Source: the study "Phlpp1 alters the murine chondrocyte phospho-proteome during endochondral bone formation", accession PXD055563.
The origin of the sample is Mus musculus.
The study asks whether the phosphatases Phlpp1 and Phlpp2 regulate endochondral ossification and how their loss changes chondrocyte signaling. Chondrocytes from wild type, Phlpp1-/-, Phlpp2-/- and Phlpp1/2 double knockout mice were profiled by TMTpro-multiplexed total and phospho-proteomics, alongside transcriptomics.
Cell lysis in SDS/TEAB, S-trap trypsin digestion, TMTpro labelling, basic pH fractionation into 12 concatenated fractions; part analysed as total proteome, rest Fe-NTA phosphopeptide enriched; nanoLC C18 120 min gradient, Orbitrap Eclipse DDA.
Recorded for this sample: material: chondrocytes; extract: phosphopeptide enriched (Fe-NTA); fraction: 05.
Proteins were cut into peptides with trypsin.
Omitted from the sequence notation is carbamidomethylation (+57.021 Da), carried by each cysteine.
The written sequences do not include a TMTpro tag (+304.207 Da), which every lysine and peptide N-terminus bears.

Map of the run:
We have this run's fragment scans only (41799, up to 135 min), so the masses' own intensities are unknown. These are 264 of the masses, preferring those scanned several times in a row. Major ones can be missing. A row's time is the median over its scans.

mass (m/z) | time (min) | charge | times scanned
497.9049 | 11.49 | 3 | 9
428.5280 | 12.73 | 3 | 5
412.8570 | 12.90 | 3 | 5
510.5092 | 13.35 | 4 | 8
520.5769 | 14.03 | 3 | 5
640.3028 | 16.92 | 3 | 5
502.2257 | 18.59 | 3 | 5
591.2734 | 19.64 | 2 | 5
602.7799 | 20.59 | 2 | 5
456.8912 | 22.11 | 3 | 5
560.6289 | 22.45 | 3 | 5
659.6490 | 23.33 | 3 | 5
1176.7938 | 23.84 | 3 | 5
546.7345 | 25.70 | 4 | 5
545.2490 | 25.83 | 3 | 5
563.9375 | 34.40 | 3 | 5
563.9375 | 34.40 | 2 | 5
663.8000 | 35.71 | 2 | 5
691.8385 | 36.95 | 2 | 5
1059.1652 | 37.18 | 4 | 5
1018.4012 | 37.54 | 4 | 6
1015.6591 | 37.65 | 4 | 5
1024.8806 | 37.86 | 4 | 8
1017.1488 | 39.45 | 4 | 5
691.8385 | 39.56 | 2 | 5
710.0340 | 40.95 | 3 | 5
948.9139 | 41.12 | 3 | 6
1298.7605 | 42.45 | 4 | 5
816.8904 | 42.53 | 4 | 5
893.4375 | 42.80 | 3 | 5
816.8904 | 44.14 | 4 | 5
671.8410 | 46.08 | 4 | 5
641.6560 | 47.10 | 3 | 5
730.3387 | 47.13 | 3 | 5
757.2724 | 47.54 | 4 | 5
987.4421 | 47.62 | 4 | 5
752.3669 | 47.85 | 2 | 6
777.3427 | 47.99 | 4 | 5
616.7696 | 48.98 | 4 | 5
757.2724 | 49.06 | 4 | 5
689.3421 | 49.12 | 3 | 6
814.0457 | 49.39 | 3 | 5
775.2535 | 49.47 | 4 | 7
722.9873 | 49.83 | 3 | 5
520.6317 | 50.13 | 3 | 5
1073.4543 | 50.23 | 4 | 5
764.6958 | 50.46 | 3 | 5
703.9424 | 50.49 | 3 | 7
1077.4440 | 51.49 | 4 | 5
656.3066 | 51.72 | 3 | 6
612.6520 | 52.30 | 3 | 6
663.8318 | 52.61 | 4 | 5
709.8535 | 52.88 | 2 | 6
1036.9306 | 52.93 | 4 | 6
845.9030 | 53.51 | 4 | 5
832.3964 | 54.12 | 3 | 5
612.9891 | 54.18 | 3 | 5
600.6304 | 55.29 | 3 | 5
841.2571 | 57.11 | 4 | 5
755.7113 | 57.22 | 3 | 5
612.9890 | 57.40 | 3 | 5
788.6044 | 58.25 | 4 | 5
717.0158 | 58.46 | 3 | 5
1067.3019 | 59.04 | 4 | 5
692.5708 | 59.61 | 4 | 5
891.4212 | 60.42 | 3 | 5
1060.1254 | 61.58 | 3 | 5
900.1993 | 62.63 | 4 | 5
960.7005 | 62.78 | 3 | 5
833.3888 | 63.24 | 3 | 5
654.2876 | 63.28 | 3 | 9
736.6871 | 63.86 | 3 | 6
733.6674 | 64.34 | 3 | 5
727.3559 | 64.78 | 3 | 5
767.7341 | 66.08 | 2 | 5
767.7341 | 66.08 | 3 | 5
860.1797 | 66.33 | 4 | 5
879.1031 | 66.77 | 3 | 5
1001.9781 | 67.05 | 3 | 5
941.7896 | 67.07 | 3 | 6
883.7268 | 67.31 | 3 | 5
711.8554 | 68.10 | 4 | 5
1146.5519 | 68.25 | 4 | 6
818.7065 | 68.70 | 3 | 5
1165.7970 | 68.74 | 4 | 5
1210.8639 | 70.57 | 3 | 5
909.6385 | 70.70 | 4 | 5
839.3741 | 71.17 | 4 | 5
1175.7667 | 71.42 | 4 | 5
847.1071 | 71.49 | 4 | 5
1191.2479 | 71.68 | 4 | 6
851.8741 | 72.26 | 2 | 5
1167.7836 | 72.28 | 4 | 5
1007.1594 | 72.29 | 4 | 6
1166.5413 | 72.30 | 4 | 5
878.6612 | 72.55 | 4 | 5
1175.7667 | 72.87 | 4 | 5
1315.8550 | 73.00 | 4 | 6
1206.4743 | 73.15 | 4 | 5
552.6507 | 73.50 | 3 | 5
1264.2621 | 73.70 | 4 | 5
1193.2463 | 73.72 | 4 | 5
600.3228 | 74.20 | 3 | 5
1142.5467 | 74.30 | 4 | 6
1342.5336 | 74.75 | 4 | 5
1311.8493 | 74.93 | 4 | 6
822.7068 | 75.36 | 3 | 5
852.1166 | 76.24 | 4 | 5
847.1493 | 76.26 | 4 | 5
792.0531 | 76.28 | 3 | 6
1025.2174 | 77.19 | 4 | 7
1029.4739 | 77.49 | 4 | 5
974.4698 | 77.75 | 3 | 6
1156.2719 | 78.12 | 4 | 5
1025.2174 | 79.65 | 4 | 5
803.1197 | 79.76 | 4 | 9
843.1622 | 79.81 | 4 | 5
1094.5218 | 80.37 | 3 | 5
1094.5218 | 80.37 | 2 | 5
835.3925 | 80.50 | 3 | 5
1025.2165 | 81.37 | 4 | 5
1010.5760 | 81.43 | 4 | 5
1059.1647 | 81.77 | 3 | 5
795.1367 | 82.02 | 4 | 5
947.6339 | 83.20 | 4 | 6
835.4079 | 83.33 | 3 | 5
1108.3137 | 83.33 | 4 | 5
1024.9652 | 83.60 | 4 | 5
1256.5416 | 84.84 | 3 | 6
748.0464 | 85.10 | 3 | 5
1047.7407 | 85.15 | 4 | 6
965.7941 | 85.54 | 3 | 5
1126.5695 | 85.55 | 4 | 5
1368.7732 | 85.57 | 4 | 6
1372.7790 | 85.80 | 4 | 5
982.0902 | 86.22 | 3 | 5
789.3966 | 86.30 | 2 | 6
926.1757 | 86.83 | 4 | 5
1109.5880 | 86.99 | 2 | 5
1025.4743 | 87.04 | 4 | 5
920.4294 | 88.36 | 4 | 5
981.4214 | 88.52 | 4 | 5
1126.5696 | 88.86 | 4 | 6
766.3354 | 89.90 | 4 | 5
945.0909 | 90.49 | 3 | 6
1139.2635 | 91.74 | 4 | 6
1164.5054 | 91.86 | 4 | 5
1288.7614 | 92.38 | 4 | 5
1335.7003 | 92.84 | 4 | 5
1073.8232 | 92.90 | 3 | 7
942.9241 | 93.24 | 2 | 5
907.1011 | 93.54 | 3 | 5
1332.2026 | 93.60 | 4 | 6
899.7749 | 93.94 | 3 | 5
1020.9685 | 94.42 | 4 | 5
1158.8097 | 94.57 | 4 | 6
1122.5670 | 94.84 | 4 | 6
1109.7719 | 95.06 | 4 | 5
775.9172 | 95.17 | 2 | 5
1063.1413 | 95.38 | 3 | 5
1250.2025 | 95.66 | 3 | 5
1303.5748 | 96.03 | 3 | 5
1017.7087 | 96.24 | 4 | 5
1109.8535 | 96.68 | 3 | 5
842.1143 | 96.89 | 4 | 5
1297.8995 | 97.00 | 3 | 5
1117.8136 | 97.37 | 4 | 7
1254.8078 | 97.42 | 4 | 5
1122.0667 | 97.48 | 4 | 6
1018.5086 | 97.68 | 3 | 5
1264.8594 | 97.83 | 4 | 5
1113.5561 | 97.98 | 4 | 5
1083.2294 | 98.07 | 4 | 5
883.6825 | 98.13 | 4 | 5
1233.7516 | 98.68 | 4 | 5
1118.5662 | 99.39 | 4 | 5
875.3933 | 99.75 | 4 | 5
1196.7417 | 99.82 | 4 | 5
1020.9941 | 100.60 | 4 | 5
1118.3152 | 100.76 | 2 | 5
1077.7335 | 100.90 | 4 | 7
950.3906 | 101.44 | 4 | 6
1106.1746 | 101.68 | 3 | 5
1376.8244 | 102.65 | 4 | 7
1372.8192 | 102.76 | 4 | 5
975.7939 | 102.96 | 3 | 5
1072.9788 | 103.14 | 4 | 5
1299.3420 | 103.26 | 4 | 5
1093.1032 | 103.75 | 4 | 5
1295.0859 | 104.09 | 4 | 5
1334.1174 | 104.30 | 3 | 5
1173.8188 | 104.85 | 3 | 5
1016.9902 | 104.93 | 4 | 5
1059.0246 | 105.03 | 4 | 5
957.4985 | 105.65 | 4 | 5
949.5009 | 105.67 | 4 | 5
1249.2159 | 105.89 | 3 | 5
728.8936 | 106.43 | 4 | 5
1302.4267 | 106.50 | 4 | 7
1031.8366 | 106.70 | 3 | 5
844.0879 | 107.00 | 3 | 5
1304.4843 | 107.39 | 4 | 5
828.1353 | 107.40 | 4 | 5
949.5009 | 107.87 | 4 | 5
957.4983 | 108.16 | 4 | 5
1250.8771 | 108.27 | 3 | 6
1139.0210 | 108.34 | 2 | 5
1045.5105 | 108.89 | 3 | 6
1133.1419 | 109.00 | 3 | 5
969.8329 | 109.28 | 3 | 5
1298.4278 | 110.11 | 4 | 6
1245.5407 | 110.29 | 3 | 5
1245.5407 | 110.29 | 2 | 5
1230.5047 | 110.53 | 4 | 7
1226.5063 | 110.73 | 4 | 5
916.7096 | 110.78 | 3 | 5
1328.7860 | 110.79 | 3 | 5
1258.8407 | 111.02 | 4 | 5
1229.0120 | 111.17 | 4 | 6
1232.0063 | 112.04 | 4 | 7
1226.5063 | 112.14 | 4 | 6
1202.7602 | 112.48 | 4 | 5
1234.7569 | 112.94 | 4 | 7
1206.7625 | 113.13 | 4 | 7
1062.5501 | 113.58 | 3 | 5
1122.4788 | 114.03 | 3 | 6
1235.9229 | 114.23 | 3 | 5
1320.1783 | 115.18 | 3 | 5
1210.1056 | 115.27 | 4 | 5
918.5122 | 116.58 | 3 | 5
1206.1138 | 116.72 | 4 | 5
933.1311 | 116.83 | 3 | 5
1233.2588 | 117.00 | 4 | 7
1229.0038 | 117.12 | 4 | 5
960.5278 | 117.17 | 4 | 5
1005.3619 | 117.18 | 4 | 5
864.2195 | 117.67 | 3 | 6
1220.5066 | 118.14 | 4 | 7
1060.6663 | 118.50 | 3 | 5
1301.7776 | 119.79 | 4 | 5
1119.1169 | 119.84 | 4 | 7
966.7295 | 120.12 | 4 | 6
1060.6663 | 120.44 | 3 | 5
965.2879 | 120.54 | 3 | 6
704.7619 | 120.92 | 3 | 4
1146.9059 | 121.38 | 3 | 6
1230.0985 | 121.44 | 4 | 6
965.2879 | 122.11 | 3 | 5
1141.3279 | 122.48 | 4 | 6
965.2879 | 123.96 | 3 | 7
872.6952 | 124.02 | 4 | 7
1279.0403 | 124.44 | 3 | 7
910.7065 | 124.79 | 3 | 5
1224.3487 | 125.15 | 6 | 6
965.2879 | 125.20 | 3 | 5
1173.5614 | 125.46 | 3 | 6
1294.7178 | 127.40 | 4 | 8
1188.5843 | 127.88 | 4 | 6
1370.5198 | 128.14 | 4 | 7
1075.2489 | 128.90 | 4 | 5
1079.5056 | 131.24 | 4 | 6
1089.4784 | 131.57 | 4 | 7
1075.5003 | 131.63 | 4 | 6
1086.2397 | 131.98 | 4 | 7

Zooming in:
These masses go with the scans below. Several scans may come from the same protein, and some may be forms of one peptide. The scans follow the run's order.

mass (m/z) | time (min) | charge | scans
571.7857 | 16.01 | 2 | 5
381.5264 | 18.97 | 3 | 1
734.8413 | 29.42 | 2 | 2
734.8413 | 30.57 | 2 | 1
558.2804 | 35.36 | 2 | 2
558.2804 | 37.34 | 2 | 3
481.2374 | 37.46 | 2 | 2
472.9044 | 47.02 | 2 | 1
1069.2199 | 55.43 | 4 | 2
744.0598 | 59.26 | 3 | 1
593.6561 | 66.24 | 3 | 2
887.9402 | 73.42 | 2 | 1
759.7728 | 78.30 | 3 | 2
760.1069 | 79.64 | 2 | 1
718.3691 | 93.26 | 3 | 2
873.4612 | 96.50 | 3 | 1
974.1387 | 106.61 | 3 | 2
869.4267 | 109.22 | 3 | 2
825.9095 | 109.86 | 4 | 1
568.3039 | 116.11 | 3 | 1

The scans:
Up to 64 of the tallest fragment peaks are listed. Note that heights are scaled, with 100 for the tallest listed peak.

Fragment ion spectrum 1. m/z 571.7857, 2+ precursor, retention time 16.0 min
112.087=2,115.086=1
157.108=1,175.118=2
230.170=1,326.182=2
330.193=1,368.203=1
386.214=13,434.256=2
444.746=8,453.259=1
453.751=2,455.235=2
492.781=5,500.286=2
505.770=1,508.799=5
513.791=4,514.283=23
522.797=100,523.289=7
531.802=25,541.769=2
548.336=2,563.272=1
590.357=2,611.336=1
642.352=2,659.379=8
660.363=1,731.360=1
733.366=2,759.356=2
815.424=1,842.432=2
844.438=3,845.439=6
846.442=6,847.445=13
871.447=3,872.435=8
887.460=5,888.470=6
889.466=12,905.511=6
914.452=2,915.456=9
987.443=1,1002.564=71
Peptide: ERS[Phospho]PGGR (98%)
Peaks accounted for:
m/z 112.09: imm R-NH3
m/z 157.11: y1-H2O
m/z 175.12: y1
m/z 368.20: y4-H2O
m/z 386.21: y4
m/z 434.26: b1
m/z 455.24: y5-H3PO4
m/z 522.80: precursor-H3PO4^2+
m/z 563.27: precursor-NH3^2+
m/z 590.36: b2
m/z 611.34: y6-H3PO4
m/z 659.38: b3-H3PO4

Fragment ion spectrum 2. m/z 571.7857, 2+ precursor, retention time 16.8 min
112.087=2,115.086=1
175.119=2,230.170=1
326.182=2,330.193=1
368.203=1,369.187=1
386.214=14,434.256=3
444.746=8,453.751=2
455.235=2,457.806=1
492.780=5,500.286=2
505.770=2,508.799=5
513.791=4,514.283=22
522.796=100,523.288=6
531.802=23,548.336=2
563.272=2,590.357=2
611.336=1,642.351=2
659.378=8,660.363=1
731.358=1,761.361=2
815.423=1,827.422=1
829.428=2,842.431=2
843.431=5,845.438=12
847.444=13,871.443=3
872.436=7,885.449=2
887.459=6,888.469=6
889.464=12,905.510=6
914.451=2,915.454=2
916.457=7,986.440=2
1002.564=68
The same precursor as scan 1. Recurring here: scan 1's b1, b2, y1 and y4.
Peptide: ERS[Phospho]PGGR (98%)
Peaks accounted for:
m/z 112.09: imm R-NH3
m/z 175.12: y1
m/z 368.20: y4-H2O
m/z 369.19: y4-NH3
m/z 386.21: y4
m/z 434.26: b1
m/z 455.24: y5-H3PO4
m/z 522.80: precursor-H3PO4^2+
m/z 563.27: precursor-NH3^2+
m/z 590.36: b2
m/z 611.34: y6-H3PO4
m/z 659.38: b3-H3PO4

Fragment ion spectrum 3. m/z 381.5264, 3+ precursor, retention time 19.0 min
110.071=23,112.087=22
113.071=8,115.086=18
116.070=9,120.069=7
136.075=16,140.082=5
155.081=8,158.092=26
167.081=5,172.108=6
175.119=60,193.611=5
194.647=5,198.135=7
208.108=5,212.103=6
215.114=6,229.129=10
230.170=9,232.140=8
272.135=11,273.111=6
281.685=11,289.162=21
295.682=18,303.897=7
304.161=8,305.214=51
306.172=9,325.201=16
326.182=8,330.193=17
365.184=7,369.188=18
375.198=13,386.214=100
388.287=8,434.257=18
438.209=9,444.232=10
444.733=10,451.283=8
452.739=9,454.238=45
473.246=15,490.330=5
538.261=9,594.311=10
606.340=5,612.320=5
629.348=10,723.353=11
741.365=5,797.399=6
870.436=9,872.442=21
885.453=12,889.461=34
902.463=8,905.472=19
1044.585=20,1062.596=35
Same neutral mass as scan 1, in a different charge state, but 3 min later. Shared peaks include scan 1's b1, y1 and y4.
Peptide: ERS[Phospho]PGGR (99%)
Peaks accounted for:
m/z 112.09: imm R-NH3
m/z 158.09: y1-NH3
m/z 175.12: y1
m/z 193.61: y4^2+
m/z 212.10: PGG internal
m/z 215.11: y2-NH3
m/z 232.14: y2
m/z 272.14: y3-NH3
m/z 289.16: y3
m/z 295.68: b2^2+
m/z 305.21: whole tag
m/z 306.17: y6-H3PO4^2+
m/z 330.19: b3-H3PO4^2+
m/z 369.19: y4-NH3
m/z 386.21: y4
m/z 434.26: b1

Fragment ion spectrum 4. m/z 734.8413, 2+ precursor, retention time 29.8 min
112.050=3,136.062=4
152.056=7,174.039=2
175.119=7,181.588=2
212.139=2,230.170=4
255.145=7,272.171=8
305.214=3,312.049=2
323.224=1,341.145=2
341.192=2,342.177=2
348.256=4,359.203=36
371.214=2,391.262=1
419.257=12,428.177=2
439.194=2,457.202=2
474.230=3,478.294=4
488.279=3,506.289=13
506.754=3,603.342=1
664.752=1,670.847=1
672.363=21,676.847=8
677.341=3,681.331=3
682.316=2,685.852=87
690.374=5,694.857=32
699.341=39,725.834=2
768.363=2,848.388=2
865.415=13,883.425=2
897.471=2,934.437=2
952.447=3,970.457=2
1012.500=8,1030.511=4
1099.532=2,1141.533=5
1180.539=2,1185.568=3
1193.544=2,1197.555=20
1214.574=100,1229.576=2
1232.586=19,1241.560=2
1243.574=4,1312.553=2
Peptide: NSPS[Phospho]PQDSPR (99%)
Peaks accounted for:
m/z 175.12: y1
m/z 255.15: y2-NH3
m/z 272.17: y2
m/z 305.21: whole tag
m/z 341.15: PQD internal
m/z 341.19: y3-H2O
m/z 342.18: y3-NH3
m/z 359.20: y3
m/z 391.26: a1
m/z 419.26: b1
m/z 428.18: PQDS internal
m/z 457.20: y4-NH3
m/z 474.23: y4
m/z 478.29: a2
m/z 488.28: b2-H2O
m/z 506.29: b2
m/z 603.34: b3
m/z 672.36: b4-H3PO4
m/z 681.33: y6-H2O
m/z 682.32: y6-NH3
m/z 685.85: precursor-H3PO4^2+
m/z 699.34: y6
m/z 725.83: precursor-H2O^2+
m/z 768.36: y7-H3PO4
m/z 865.42: y8-H3PO4
m/z 897.47: b6-H3PO4
m/z 952.45: y9-H3PO4
m/z 1012.50: b7-H3PO4
m/z 1099.53: b8-H3PO4

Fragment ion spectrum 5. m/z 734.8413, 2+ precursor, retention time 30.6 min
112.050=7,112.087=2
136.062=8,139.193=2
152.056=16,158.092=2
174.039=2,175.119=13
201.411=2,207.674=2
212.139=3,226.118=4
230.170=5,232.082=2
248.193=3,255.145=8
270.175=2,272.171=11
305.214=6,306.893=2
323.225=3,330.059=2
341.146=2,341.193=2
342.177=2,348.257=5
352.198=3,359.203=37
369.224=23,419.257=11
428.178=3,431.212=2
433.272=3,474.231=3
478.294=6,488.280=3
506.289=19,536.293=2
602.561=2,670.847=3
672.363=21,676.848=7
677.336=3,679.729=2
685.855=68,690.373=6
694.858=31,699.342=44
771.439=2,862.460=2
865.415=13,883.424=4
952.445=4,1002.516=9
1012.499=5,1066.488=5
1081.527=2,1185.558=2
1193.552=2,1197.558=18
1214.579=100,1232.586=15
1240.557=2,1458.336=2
The same precursor as scan 4. The peaks in common include that scan's b1, b2, y1, y2, y3, y4 and y6.
Peptide: NSPS[Phospho]PQDSPR (95%)
Peaks accounted for:
m/z 112.09: imm R-NH3
m/z 158.09: y1-NH3
m/z 175.12: y1
m/z 226.12: PQ internal
m/z 255.15: y2-NH3
m/z 272.17: y2
m/z 305.21: whole tag
m/z 341.15: PQD internal
m/z 341.19: y3-H2O
m/z 342.18: y3-NH3
m/z 359.20: y3
m/z 419.26: b1
m/z 428.18: PQDS internal
m/z 474.23: y4
m/z 478.29: a2
m/z 488.28: b2-H2O
m/z 506.29: b2
m/z 672.36: b4-H3PO4
m/z 685.86: precursor-H3PO4^2+
m/z 699.34: y6
m/z 865.42: y8-H3PO4
m/z 952.45: y9-H3PO4
m/z 1012.50: b7-H3PO4

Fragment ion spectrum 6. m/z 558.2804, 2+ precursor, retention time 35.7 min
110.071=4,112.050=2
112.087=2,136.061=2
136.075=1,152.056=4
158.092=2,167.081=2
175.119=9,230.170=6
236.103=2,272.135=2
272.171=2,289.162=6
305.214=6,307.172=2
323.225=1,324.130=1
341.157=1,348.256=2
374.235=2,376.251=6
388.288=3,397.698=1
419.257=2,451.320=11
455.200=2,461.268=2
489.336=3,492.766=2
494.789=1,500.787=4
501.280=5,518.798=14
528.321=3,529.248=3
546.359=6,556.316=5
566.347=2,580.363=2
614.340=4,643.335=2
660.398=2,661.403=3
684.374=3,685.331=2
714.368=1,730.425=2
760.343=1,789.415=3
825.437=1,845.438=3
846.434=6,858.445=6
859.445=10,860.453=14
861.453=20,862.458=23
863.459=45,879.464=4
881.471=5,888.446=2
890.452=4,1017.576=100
Peptide: ALGNS[Phospho]NR (90%)
Peaks accounted for:
m/z 112.09: imm R-NH3
m/z 158.09: y1-NH3
m/z 175.12: y1
m/z 272.14: y2-NH3
m/z 289.16: y2
m/z 305.21: whole tag
m/z 348.26: a1
m/z 376.25: b1
m/z 489.34: b2
m/z 529.25: y5-H3PO4
m/z 546.36: b3
m/z 660.40: b4

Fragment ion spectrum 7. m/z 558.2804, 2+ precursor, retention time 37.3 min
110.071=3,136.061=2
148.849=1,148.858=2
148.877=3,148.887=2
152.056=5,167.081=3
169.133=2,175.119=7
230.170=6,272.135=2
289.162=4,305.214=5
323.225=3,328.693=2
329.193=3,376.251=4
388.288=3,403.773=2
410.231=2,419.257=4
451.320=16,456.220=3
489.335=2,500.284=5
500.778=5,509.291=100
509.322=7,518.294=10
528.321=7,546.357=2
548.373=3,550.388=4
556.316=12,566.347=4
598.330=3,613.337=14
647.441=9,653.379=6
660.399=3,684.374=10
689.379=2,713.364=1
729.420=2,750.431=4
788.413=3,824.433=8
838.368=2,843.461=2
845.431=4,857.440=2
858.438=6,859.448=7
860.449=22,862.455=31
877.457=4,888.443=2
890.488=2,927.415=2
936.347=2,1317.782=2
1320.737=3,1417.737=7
Same precursor as scan 6, but 2 min later. The peaks in common include scan 6's b1, b2, b3, b4, y1 and y2.
Peptide: ALGNS[Phospho]NR (99%)
Peaks accounted for:
m/z 175.12: y1
m/z 272.14: y2-NH3
m/z 289.16: y2
m/z 305.21: whole tag
m/z 376.25: b1
m/z 489.34: b2
m/z 509.29: precursor-H3PO4^2+
m/z 546.36: b3
m/z 660.40: b4
m/z 729.42: b5-H3PO4
m/z 843.46: b6-H3PO4

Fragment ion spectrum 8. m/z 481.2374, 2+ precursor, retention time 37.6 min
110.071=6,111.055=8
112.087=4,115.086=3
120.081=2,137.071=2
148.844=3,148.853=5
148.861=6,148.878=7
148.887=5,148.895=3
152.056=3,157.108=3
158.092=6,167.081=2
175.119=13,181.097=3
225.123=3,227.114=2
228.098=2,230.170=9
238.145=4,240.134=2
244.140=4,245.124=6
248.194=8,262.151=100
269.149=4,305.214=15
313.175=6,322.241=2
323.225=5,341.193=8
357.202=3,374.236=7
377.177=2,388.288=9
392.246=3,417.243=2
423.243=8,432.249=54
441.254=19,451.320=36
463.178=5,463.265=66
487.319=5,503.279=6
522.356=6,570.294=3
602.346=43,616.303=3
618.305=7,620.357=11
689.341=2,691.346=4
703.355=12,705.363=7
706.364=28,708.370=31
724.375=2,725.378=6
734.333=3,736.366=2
Peptide: no reliable match

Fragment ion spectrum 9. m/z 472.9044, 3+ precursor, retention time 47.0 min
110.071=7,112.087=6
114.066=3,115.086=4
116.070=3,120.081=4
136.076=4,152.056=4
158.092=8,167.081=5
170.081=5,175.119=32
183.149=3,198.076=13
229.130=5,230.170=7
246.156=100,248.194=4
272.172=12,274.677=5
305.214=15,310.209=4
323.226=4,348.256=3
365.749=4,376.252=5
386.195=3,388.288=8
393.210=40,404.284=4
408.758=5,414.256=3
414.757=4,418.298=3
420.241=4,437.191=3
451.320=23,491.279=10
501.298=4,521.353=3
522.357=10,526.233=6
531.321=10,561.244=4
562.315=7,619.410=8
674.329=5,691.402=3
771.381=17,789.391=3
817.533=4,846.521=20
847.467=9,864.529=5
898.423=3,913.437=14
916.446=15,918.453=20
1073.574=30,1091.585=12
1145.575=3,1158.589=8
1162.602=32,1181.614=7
Peptide: SRPLS[Phospho]MDAR (99%)
Peaks accounted for:
m/z 112.09: imm R-NH3
m/z 158.09: y1-NH3
m/z 175.12: y1
m/z 229.13: y2-NH3
m/z 246.16: y2
m/z 274.68: b2^2+
m/z 305.21: whole tag
m/z 386.20: y7-H3PO4^2+
m/z 414.26: b5-H3PO4^2+
m/z 531.32: b2-NH3
m/z 561.24: y5-H3PO4
m/z 674.33: y6-H3PO4
m/z 771.38: y7-H3PO4
m/z 1073.57: b7-H3PO4

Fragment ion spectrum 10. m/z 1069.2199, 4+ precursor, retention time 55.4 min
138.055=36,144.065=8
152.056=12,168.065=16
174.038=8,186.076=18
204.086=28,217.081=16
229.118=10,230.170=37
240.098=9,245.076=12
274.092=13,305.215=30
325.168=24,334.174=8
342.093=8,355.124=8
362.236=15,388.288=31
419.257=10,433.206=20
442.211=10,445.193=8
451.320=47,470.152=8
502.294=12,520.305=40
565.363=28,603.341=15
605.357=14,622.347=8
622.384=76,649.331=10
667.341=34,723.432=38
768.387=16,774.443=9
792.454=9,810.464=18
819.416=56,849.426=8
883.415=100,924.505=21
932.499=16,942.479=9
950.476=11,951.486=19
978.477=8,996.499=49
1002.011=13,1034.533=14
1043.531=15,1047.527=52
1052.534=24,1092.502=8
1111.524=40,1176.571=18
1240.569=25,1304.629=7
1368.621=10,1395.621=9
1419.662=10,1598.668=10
Peptide: GGTM[Oxidation]TDLDEQDDES[Phospho]M[Oxidation]ETTGKDEDENSTGNK (70%); or GGTM[Oxidation]TDLDEQDDESM[Oxidation]ET[Phospho]TGKDEDENSTGNK (25%)
Fragments explained for the leading candidate:
m/z 217.08: TD internal
m/z 229.12: DL internal
m/z 245.08: DE internal
m/z 305.22: whole tag
m/z 362.24: b1
m/z 419.26: b2
m/z 445.19: TDLD internal
m/z 451.32: y1
m/z 502.29: b3-H2O
m/z 520.31: b3
m/z 565.36: y2
m/z 603.34: b4-CH4SO
m/z 605.36: y3-NH3
m/z 622.38: y3
m/z 649.33: b4-H2O
m/z 667.34: b4
m/z 723.43: y4
m/z 768.39: b5
m/z 792.45: y5-H2O
m/z 810.46: y5
m/z 819.42: b6-CH4SO
m/z 883.42: b6
m/z 924.51: y6
m/z 932.50: b7-CH4SO
m/z 942.48: y12-H2O^2+
m/z 951.49: y12^2+
m/z 996.50: b7
m/z 1002.01: y13^2+
m/z 1043.53: y14-H2O^2+
m/z 1047.53: b8-CH4SO
m/z 1052.53: y14^2+
m/z 1111.52: b8
m/z 1176.57: b9-CH4SO
m/z 1240.57: b9
m/z 1304.63: b10-CH4SO
m/z 1368.62: b10
m/z 1395.62: y10-NH3
m/z 1419.66: b11-CH4SO
m/z 1598.67: b12

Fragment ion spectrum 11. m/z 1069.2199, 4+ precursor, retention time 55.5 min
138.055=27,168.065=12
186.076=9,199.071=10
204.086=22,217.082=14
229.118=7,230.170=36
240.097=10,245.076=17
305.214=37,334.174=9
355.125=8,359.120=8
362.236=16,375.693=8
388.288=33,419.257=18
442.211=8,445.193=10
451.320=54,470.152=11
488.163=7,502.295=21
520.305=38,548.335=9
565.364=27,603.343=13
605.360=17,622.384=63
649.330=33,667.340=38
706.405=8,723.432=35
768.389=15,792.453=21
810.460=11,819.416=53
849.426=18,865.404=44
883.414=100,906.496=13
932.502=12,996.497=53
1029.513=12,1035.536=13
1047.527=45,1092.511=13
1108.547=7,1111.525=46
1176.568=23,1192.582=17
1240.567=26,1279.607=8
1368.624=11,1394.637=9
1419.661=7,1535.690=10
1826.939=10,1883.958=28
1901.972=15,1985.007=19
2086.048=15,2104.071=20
Peptide: GGTM[Oxidation]TDLDEQDDESM[Oxidation]ETTGKDEDENS[Phospho]TGNK (98%)
Peaks accounted for:
m/z 199.07: TD-H2O internal
m/z 217.08: TD internal
m/z 229.12: DL internal
m/z 245.08: DE internal
m/z 305.21: whole tag
m/z 359.12: QDD internal
m/z 362.24: b1
m/z 419.26: b2
m/z 445.19: TDLD internal
m/z 451.32: y1
m/z 488.16: DEQD internal
m/z 502.30: b3-H2O
m/z 520.31: b3
m/z 548.34: y2-NH3
m/z 565.36: y2
m/z 603.34: b4-CH4SO
m/z 605.36: y3-NH3
m/z 622.38: y3
m/z 649.33: b4-H2O
m/z 667.34: b4
m/z 706.41: y4-NH3
m/z 723.43: y4
m/z 768.39: b5
m/z 792.45: y5-H3PO4
m/z 819.42: b6-CH4SO
m/z 865.40: b6-H2O
m/z 883.41: b6
m/z 906.50: y6-H3PO4
m/z 932.50: b7-CH4SO
m/z 996.50: b7
m/z 1035.54: y7-H3PO4
m/z 1047.53: b8-CH4SO
m/z 1092.51: y14^2+
m/z 1111.53: b8
m/z 1176.57: b9-CH4SO
m/z 1240.57: b9
m/z 1279.61: y9-H3PO4
m/z 1368.62: b10
m/z 1394.64: y10-H3PO4
m/z 1419.66: b11-CH4SO
m/z 1826.94: y11-H3PO4
m/z 1883.96: y12-H3PO4
m/z 1985.01: y13-H3PO4
m/z 2086.05: y14-H3PO4

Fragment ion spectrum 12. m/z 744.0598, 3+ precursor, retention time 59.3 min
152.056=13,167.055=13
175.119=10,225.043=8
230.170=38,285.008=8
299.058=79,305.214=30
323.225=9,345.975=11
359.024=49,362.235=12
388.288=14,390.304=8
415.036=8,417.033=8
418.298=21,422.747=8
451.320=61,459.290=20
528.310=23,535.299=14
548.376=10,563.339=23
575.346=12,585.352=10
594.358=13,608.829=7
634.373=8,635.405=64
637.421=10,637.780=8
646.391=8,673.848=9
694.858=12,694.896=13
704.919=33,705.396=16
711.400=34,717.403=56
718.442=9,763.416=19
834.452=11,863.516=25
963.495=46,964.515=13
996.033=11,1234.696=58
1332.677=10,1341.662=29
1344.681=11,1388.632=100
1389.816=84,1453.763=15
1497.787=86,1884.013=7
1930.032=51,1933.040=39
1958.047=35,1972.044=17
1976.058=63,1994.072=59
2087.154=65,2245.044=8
Peptide: LSEEAEPRPTT[Phospho]PSK (90%); or LSEEAEPRPT[Phospho]TPSK (5%)
Fragments explained for the leading candidate:
m/z 305.21: whole tag
m/z 390.30: a1
m/z 418.30: b1
m/z 451.32: y1
m/z 585.35: y8-H3PO4^2+
m/z 608.83: b8^2+
m/z 634.37: b3
m/z 635.41: y3
m/z 711.40: precursor-H3PO4^3+
m/z 718.44: y4-H3PO4
m/z 763.42: b4
m/z 834.45: b5
m/z 963.50: b6
m/z 1497.79: b11-H3PO4

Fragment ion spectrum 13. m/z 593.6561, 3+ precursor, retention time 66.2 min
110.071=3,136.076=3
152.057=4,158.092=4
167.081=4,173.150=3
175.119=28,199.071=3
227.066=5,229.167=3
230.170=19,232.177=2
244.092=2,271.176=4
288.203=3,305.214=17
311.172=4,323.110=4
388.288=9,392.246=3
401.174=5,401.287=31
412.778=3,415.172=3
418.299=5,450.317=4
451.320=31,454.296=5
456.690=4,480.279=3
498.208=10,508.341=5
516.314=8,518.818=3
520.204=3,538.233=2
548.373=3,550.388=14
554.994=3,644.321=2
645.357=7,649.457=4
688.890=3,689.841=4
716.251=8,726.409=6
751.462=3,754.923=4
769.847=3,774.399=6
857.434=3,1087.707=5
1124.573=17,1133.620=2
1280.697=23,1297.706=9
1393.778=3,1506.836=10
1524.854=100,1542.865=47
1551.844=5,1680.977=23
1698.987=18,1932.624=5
Peptide: SKT[Phospho]EEDILR (99%)
Peaks accounted for:
m/z 158.09: y1-NH3
m/z 175.12: y1
m/z 271.18: y2-NH3
m/z 288.20: y2
m/z 305.21: whole tag
m/z 392.25: b1
m/z 401.29: y3
m/z 412.78: b2^2+
m/z 454.30: b3-H3PO4^2+
m/z 516.31: y4
m/z 518.82: b4-H3PO4^2+
m/z 645.36: y5
m/z 689.84: b6^2+
m/z 774.40: y6
m/z 857.43: y7-H3PO4
m/z 1280.70: b6-H3PO4
m/z 1393.78: b7-H3PO4

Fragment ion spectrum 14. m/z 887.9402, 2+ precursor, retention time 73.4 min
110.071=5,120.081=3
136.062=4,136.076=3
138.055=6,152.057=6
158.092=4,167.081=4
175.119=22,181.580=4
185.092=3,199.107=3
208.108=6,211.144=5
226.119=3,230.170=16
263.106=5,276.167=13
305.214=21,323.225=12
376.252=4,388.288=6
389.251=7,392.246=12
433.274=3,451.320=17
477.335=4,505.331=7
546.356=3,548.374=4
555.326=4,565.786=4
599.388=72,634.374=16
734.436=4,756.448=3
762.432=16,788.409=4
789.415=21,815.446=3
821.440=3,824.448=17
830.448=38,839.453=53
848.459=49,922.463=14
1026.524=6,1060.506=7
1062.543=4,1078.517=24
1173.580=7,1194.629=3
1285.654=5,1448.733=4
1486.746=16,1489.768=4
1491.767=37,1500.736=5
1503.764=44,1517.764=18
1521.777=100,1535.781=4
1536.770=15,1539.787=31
Peptide: SLEQCSS[Phospho]PLLTR (90%); or SLEQCS[Phospho]SPLLTR (10%)
Fragments explained for the leading candidate:
m/z 158.09: y1-NH3
m/z 175.12: y1
m/z 276.17: y2
m/z 305.21: whole tag
m/z 389.25: y3
m/z 392.25: b1
m/z 477.34: a2
m/z 505.33: b2
m/z 599.39: y5
m/z 634.37: b3
m/z 734.44: a4
m/z 762.43: b4
m/z 922.46: b5
m/z 1078.52: b7-H3PO4
m/z 1285.65: y11-H3PO4

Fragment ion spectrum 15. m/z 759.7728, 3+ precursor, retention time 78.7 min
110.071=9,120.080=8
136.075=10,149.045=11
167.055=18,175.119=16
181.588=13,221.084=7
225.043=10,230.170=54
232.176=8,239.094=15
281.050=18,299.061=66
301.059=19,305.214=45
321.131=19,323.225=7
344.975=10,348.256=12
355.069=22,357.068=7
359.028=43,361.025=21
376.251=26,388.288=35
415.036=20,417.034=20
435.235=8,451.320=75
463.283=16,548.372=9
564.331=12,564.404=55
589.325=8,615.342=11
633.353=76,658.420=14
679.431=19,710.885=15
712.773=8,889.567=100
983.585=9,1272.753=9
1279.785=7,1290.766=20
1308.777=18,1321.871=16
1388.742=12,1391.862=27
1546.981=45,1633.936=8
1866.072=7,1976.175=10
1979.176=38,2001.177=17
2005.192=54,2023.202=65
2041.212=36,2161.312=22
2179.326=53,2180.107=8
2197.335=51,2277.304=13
Peptide: ASTS[Phospho]PQKPLDLK (98%)
Peaks accounted for:
m/z 305.21: whole tag
m/z 348.26: a1
m/z 376.25: b1
m/z 451.32: y1
m/z 463.28: b2
m/z 564.33: b3
m/z 564.40: y2
m/z 633.35: b4-H3PO4
m/z 658.42: PQK internal
m/z 679.43: y3
m/z 889.57: y5
m/z 983.59: PQKPLD internal
m/z 1290.77: b7-H3PO4
m/z 1321.87: y6
m/z 1388.74: b7
m/z 1546.98: y8
m/z 2277.30: precursor

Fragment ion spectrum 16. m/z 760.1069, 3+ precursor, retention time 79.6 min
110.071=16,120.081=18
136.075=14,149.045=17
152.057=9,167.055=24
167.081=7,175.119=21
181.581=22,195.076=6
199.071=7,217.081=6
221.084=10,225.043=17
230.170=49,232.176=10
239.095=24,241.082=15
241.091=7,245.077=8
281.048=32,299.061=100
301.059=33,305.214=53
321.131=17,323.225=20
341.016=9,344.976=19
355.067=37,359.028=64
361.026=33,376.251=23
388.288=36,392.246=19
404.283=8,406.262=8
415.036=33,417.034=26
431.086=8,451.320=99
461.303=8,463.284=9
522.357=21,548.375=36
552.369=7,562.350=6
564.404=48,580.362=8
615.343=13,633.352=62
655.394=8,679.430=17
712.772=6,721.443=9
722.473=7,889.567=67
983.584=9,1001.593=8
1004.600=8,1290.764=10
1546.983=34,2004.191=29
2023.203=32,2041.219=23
Peptide: ASTS[Phospho]PQKPLDLK as its M+1 isotope (80%); or AST[Phospho]SPQKPLDLK as its M+1 isotope (10%)
Fragments explained for the leading candidate:
m/z 305.21: whole tag
m/z 376.25: b1
m/z 451.32: y1
m/z 463.28: b2
m/z 564.40: y2
m/z 633.35: b4-H3PO4
m/z 679.43: y3
m/z 889.57: y5
m/z 983.58: PQKPLD internal
m/z 1290.76: b7-H3PO4
m/z 1546.98: y8

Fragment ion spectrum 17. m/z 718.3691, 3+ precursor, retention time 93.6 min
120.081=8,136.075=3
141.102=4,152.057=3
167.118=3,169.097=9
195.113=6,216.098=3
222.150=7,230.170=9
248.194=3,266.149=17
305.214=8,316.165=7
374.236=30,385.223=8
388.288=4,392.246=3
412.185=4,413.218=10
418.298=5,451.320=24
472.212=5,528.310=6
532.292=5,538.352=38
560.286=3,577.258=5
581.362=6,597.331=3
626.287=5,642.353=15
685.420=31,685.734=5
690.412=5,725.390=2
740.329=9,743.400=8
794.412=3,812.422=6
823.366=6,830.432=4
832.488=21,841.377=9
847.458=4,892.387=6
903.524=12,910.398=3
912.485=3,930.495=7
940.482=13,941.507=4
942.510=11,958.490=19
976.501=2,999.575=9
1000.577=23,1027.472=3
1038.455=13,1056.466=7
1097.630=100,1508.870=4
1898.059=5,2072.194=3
Peptide: S[Phospho]PGNTSQPPAFFSK (99%)
Peaks accounted for:
m/z 120.08: imm F
m/z 141.10: PA-CO internal
m/z 167.12: PP-CO internal
m/z 169.10: PA internal
m/z 195.11: PP internal
m/z 216.10: NT internal
m/z 266.15: PPA internal
m/z 305.21: whole tag
m/z 316.17: PAF internal
m/z 413.22: PPAF internal
m/z 451.32: y1
m/z 472.21: b1
m/z 528.31: b3-H3PO4
m/z 538.35: y2
m/z 560.29: PPAFF internal
m/z 626.29: b3
m/z 642.35: b4-H3PO4
m/z 685.42: y3
m/z 740.33: b4
m/z 743.40: b5-H3PO4
m/z 823.37: b5-H2O
m/z 830.43: b6-H3PO4
m/z 832.49: y4
m/z 841.38: b5
m/z 903.52: y5
m/z 910.40: b6-H2O
m/z 958.49: b7-H3PO4
m/z 1000.58: y6
m/z 1038.46: b7-H2O
m/z 1056.47: b7
m/z 1097.63: y7

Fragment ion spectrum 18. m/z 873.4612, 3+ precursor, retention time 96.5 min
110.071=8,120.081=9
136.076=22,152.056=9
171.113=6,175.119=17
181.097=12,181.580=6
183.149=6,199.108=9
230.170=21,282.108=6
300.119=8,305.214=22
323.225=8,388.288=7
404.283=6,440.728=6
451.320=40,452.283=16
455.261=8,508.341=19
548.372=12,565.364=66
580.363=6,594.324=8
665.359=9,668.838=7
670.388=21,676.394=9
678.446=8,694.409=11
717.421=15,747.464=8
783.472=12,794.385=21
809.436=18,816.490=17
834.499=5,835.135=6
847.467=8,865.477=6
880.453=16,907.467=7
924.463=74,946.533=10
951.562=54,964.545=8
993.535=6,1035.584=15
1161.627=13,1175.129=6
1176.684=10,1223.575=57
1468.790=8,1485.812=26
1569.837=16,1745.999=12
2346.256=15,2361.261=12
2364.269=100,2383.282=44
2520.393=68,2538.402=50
Peptide: GTMALSVAPPDRS[Phospho]PALPTPLSR (90%)
Peaks accounted for:
m/z 175.12: y1
m/z 305.21: whole tag
m/z 455.26: y4-NH3
m/z 594.32: b3
m/z 665.36: b4
m/z 670.39: y6
m/z 783.47: y7
m/z 847.47: b6-H2O
m/z 865.48: b6
m/z 946.53: b7-H2O
m/z 951.56: y9
m/z 964.55: b7
m/z 1035.58: b8
m/z 1176.68: y11-H3PO4
m/z 1485.81: y14-H3PO4
m/z 1569.84: b13-H3PO4

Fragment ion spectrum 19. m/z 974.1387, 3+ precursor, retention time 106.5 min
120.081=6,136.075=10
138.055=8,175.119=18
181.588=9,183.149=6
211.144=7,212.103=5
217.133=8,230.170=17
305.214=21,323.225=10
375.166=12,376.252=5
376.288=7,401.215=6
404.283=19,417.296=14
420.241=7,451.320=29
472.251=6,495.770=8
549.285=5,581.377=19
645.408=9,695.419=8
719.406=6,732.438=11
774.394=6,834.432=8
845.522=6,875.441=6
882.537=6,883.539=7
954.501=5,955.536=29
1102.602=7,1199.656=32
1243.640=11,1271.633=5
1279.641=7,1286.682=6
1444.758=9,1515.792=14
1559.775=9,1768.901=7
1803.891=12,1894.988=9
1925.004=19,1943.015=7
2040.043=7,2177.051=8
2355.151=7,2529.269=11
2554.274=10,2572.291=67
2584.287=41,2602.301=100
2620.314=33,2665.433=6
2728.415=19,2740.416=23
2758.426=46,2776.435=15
Peptide: VWEDRPSSAGSTPFPY[Phospho]NPLIM[Oxidation]R (35%); or VWEDRPSSAGST[Phospho]PFPYNPLIM[Oxidation]R (10%); or VWEDRPSSAGS[Phospho]TPFPYNPLIM[Oxidation]R (5%); or VWEDRPSS[Phospho]AGSTPFPYNPLIM[Oxidation]R (5%)
Fragments explained for the leading candidate:
m/z 120.08: imm F
m/z 136.08: imm Y
m/z 175.12: y1
m/z 305.21: whole tag
m/z 376.29: a1
m/z 404.28: b1
m/z 495.77: b5^2+
m/z 581.38: y5-CH4SO
m/z 695.42: y6-CH4SO
m/z 719.41: b3
m/z 834.43: b4
m/z 1243.64: b8-H2O
m/z 1559.78: b12-H2O
m/z 1803.89: b14-H2O

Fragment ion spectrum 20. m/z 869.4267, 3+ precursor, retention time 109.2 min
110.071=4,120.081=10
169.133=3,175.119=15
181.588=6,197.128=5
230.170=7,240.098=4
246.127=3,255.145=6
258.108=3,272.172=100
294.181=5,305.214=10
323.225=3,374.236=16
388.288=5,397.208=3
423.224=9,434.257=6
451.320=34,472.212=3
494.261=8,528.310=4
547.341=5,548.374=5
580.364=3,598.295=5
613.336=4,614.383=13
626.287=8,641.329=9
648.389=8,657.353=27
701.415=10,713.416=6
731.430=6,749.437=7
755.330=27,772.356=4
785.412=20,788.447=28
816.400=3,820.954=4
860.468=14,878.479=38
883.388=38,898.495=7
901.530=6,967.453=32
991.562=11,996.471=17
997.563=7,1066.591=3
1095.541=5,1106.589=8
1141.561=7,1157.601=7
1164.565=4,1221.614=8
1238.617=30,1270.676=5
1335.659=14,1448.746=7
Peptide: S[Phospho]PGEQLVCLPPVEAFPNDPR (99%)
Peaks accounted for:
m/z 120.08: imm F
m/z 169.13: PV-CO internal
m/z 175.12: y1
m/z 197.13: PV internal
m/z 240.10: EQ-H2O internal
m/z 255.15: y2-NH3
m/z 258.11: EQ internal
m/z 272.17: y2
m/z 294.18: PPV internal
m/z 305.21: whole tag
m/z 397.21: PVEA internal
m/z 423.22: PPVE internal
m/z 472.21: b1
m/z 494.26: PPVEA internal
m/z 528.31: b3-H3PO4
m/z 598.30: y5
m/z 626.29: b3
m/z 641.33: PPVEAF internal
m/z 657.35: b4-H3PO4
m/z 755.33: b4
m/z 785.41: b5-H3PO4
m/z 816.40: y7
m/z 883.39: b5
m/z 898.50: b6-H3PO4
m/z 996.47: b6
m/z 997.56: b7-H3PO4
m/z 1095.54: b7
m/z 1141.56: y10
m/z 1157.60: b8-H3PO4
m/z 1238.62: y11
m/z 1270.68: b9-H3PO4

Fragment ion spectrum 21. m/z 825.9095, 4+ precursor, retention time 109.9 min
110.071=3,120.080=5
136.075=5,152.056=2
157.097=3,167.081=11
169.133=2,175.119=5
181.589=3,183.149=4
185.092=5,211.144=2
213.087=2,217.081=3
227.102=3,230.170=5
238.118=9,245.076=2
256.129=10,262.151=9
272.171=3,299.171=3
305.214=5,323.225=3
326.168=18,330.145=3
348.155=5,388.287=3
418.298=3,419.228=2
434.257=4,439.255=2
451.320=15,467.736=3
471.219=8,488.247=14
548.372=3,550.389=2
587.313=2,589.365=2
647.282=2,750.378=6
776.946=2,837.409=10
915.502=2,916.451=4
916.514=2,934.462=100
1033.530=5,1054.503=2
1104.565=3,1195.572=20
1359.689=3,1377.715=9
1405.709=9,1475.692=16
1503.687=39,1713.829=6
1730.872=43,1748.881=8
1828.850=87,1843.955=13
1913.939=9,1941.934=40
Peptide: EEMFRES[Phospho]PIPIDIPSAAVPSYVPESR (99%)
Peaks accounted for:
m/z 120.08: imm F
m/z 136.08: imm Y
m/z 157.10: PS-CO internal
m/z 167.08: PS-H2O internal
m/z 175.12: y1
m/z 183.15: PI-CO internal
m/z 185.09: PS internal
m/z 211.14: PI internal
m/z 217.08: ES internal
m/z 227.10: PE internal
m/z 238.12: PSA-H2O internal
m/z 256.13: PSA internal
m/z 262.15: y2
m/z 305.21: whole tag
m/z 330.15: PSY-H2O internal
m/z 348.16: PSY internal
m/z 434.26: b1
m/z 439.26: IPID internal
m/z 467.74: y8^2+
m/z 471.22: y4-NH3
m/z 488.25: y4
m/z 587.31: y5
m/z 647.28: b7^2+
m/z 750.38: y6
m/z 837.41: y7
m/z 916.45: y8-H2O
m/z 934.46: y8
m/z 1033.53: y9
m/z 1054.50: b15-H2O^2+
m/z 1104.57: y10
m/z 1195.57: b7-H3PO4
m/z 1359.69: y13
m/z 1405.71: b9-H3PO4
m/z 1475.69: a9
m/z 1503.69: b9
m/z 1713.83: b11
m/z 1730.87: b12-H3PO4
m/z 1828.85: b12
m/z 1843.96: b13-H3PO4
m/z 1913.94: a13
m/z 1941.93: b13

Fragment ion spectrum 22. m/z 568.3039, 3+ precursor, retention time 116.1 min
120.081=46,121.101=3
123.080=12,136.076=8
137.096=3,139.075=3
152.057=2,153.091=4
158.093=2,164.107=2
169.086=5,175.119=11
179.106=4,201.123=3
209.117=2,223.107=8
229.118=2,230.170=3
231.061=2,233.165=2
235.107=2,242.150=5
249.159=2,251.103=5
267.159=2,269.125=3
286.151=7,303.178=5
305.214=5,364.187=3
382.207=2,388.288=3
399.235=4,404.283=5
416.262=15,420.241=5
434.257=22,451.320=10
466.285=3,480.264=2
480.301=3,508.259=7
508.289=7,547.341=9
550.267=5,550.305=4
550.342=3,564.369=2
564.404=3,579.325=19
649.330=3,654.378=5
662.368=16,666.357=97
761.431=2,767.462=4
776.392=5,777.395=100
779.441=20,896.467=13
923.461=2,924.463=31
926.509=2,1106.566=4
Peptide: ELN[Deamidated]DFISYLQR (99%)
Peaks accounted for:
m/z 120.08: imm F
m/z 136.08: imm Y
m/z 158.09: y1-NH3
m/z 175.12: y1
m/z 201.12: IS internal
m/z 223.11: SY-CO internal
m/z 229.12: LN[Deamidated] internal
m/z 231.06: N[Deamidated]D internal
m/z 242.15: LQ internal
m/z 251.10: SY internal
m/z 286.15: y2-NH3
m/z 303.18: y2
m/z 305.21: whole tag
m/z 364.19: ISY internal
m/z 399.24: y3-NH3
m/z 416.26: y3
m/z 434.26: b1
m/z 547.34: b2
m/z 579.33: y4
m/z 649.33: y5-NH3
m/z 662.37: b3
m/z 666.36: y5
m/z 761.43: y6-H2O
m/z 777.40: b4
m/z 779.44: y6
m/z 896.47: a5
m/z 924.46: b5
m/z 926.51: y7
m/z 1106.57: b7-H2O

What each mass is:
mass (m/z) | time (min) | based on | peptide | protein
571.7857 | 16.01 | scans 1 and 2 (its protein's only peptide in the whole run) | ERS[Phospho]PGGR | Tor1aip1 (or a close relative) (rests on one peptide)
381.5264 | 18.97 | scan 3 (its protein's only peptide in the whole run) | ERS[Phospho]PGGR | Tor1aip1 (or a close relative) (rests on one peptide)
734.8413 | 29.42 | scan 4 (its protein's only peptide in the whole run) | NSPS[Phospho]PQDSPR | Nfic (rests on one peptide)
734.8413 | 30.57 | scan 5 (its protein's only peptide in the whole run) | NSPS[Phospho]PQDSPR | Nfic (rests on one peptide)
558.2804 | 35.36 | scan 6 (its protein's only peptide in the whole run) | ALGNS[Phospho]NR | Cdc42bpb (rests on one peptide)
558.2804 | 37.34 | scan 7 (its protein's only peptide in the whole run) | ALGNS[Phospho]NR | Cdc42bpb (rests on one peptide)
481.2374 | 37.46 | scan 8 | unknown | -
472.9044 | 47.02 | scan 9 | SRPLS[Phospho]MDAR | Stk10
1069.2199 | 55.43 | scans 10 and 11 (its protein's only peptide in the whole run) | GGTM[Oxidation]TDLDEQDDESM[Oxidation]ETTGKDEDENS[Phospho]TGNK | Smarcc2 (rests on one peptide)
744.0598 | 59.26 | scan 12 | LSEEAEPRPTT[Phospho]PSK (site uncertain) | Stk10
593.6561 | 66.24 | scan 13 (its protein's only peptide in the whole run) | SKT[Phospho]EEDILR | Ap1ar (rests on one peptide)
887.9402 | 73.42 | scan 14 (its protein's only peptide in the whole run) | SLEQCSS[Phospho]PLLTR (site uncertain) | Mbip (rests on one peptide)
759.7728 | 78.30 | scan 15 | ASTS[Phospho]PQKPLDLK | Ncor2
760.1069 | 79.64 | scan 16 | ASTS[Phospho]PQKPLDLK as its M+1 isotope (site uncertain) | Ncor2
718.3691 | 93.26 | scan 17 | S[Phospho]PGNTSQPPAFFSK | Ncor2
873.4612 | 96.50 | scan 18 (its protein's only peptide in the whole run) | GTMALSVAPPDRS[Phospho]PALPTPLSR | Cnnm4 (rests on one peptide)
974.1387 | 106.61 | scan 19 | VWEDRPSSAGSTPFPY[Phospho]NPLIM[Oxidation]R (only a guess) | Ncor2, if the peptide is right
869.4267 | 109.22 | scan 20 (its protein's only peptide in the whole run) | S[Phospho]PGEQLVCLPPVEAFPNDPR | Tasor (rests on one peptide)
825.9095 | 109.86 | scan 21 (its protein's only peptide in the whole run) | EEMFRES[Phospho]PIPIDIPSAAVPSYVPESR | Rc3h1 (rests on one peptide)
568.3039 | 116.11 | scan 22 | ELN[Deamidated]DFISYLQR | Pdia3

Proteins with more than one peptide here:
- Scans 9 and 12: 2 peptides of Serine/threonine-protein kinase 10 (Stk10, O55098). These scans cover residues 412-420 and 940-953 of its 966 residues.
- Scans 15, 16 and 17: 2 peptides of Nuclear receptor corepressor 2 (Ncor2, Q9WU42). These scans cover residues 952-963 and 2215-2228 of its 2472 residues. Scan 19 may belong here too.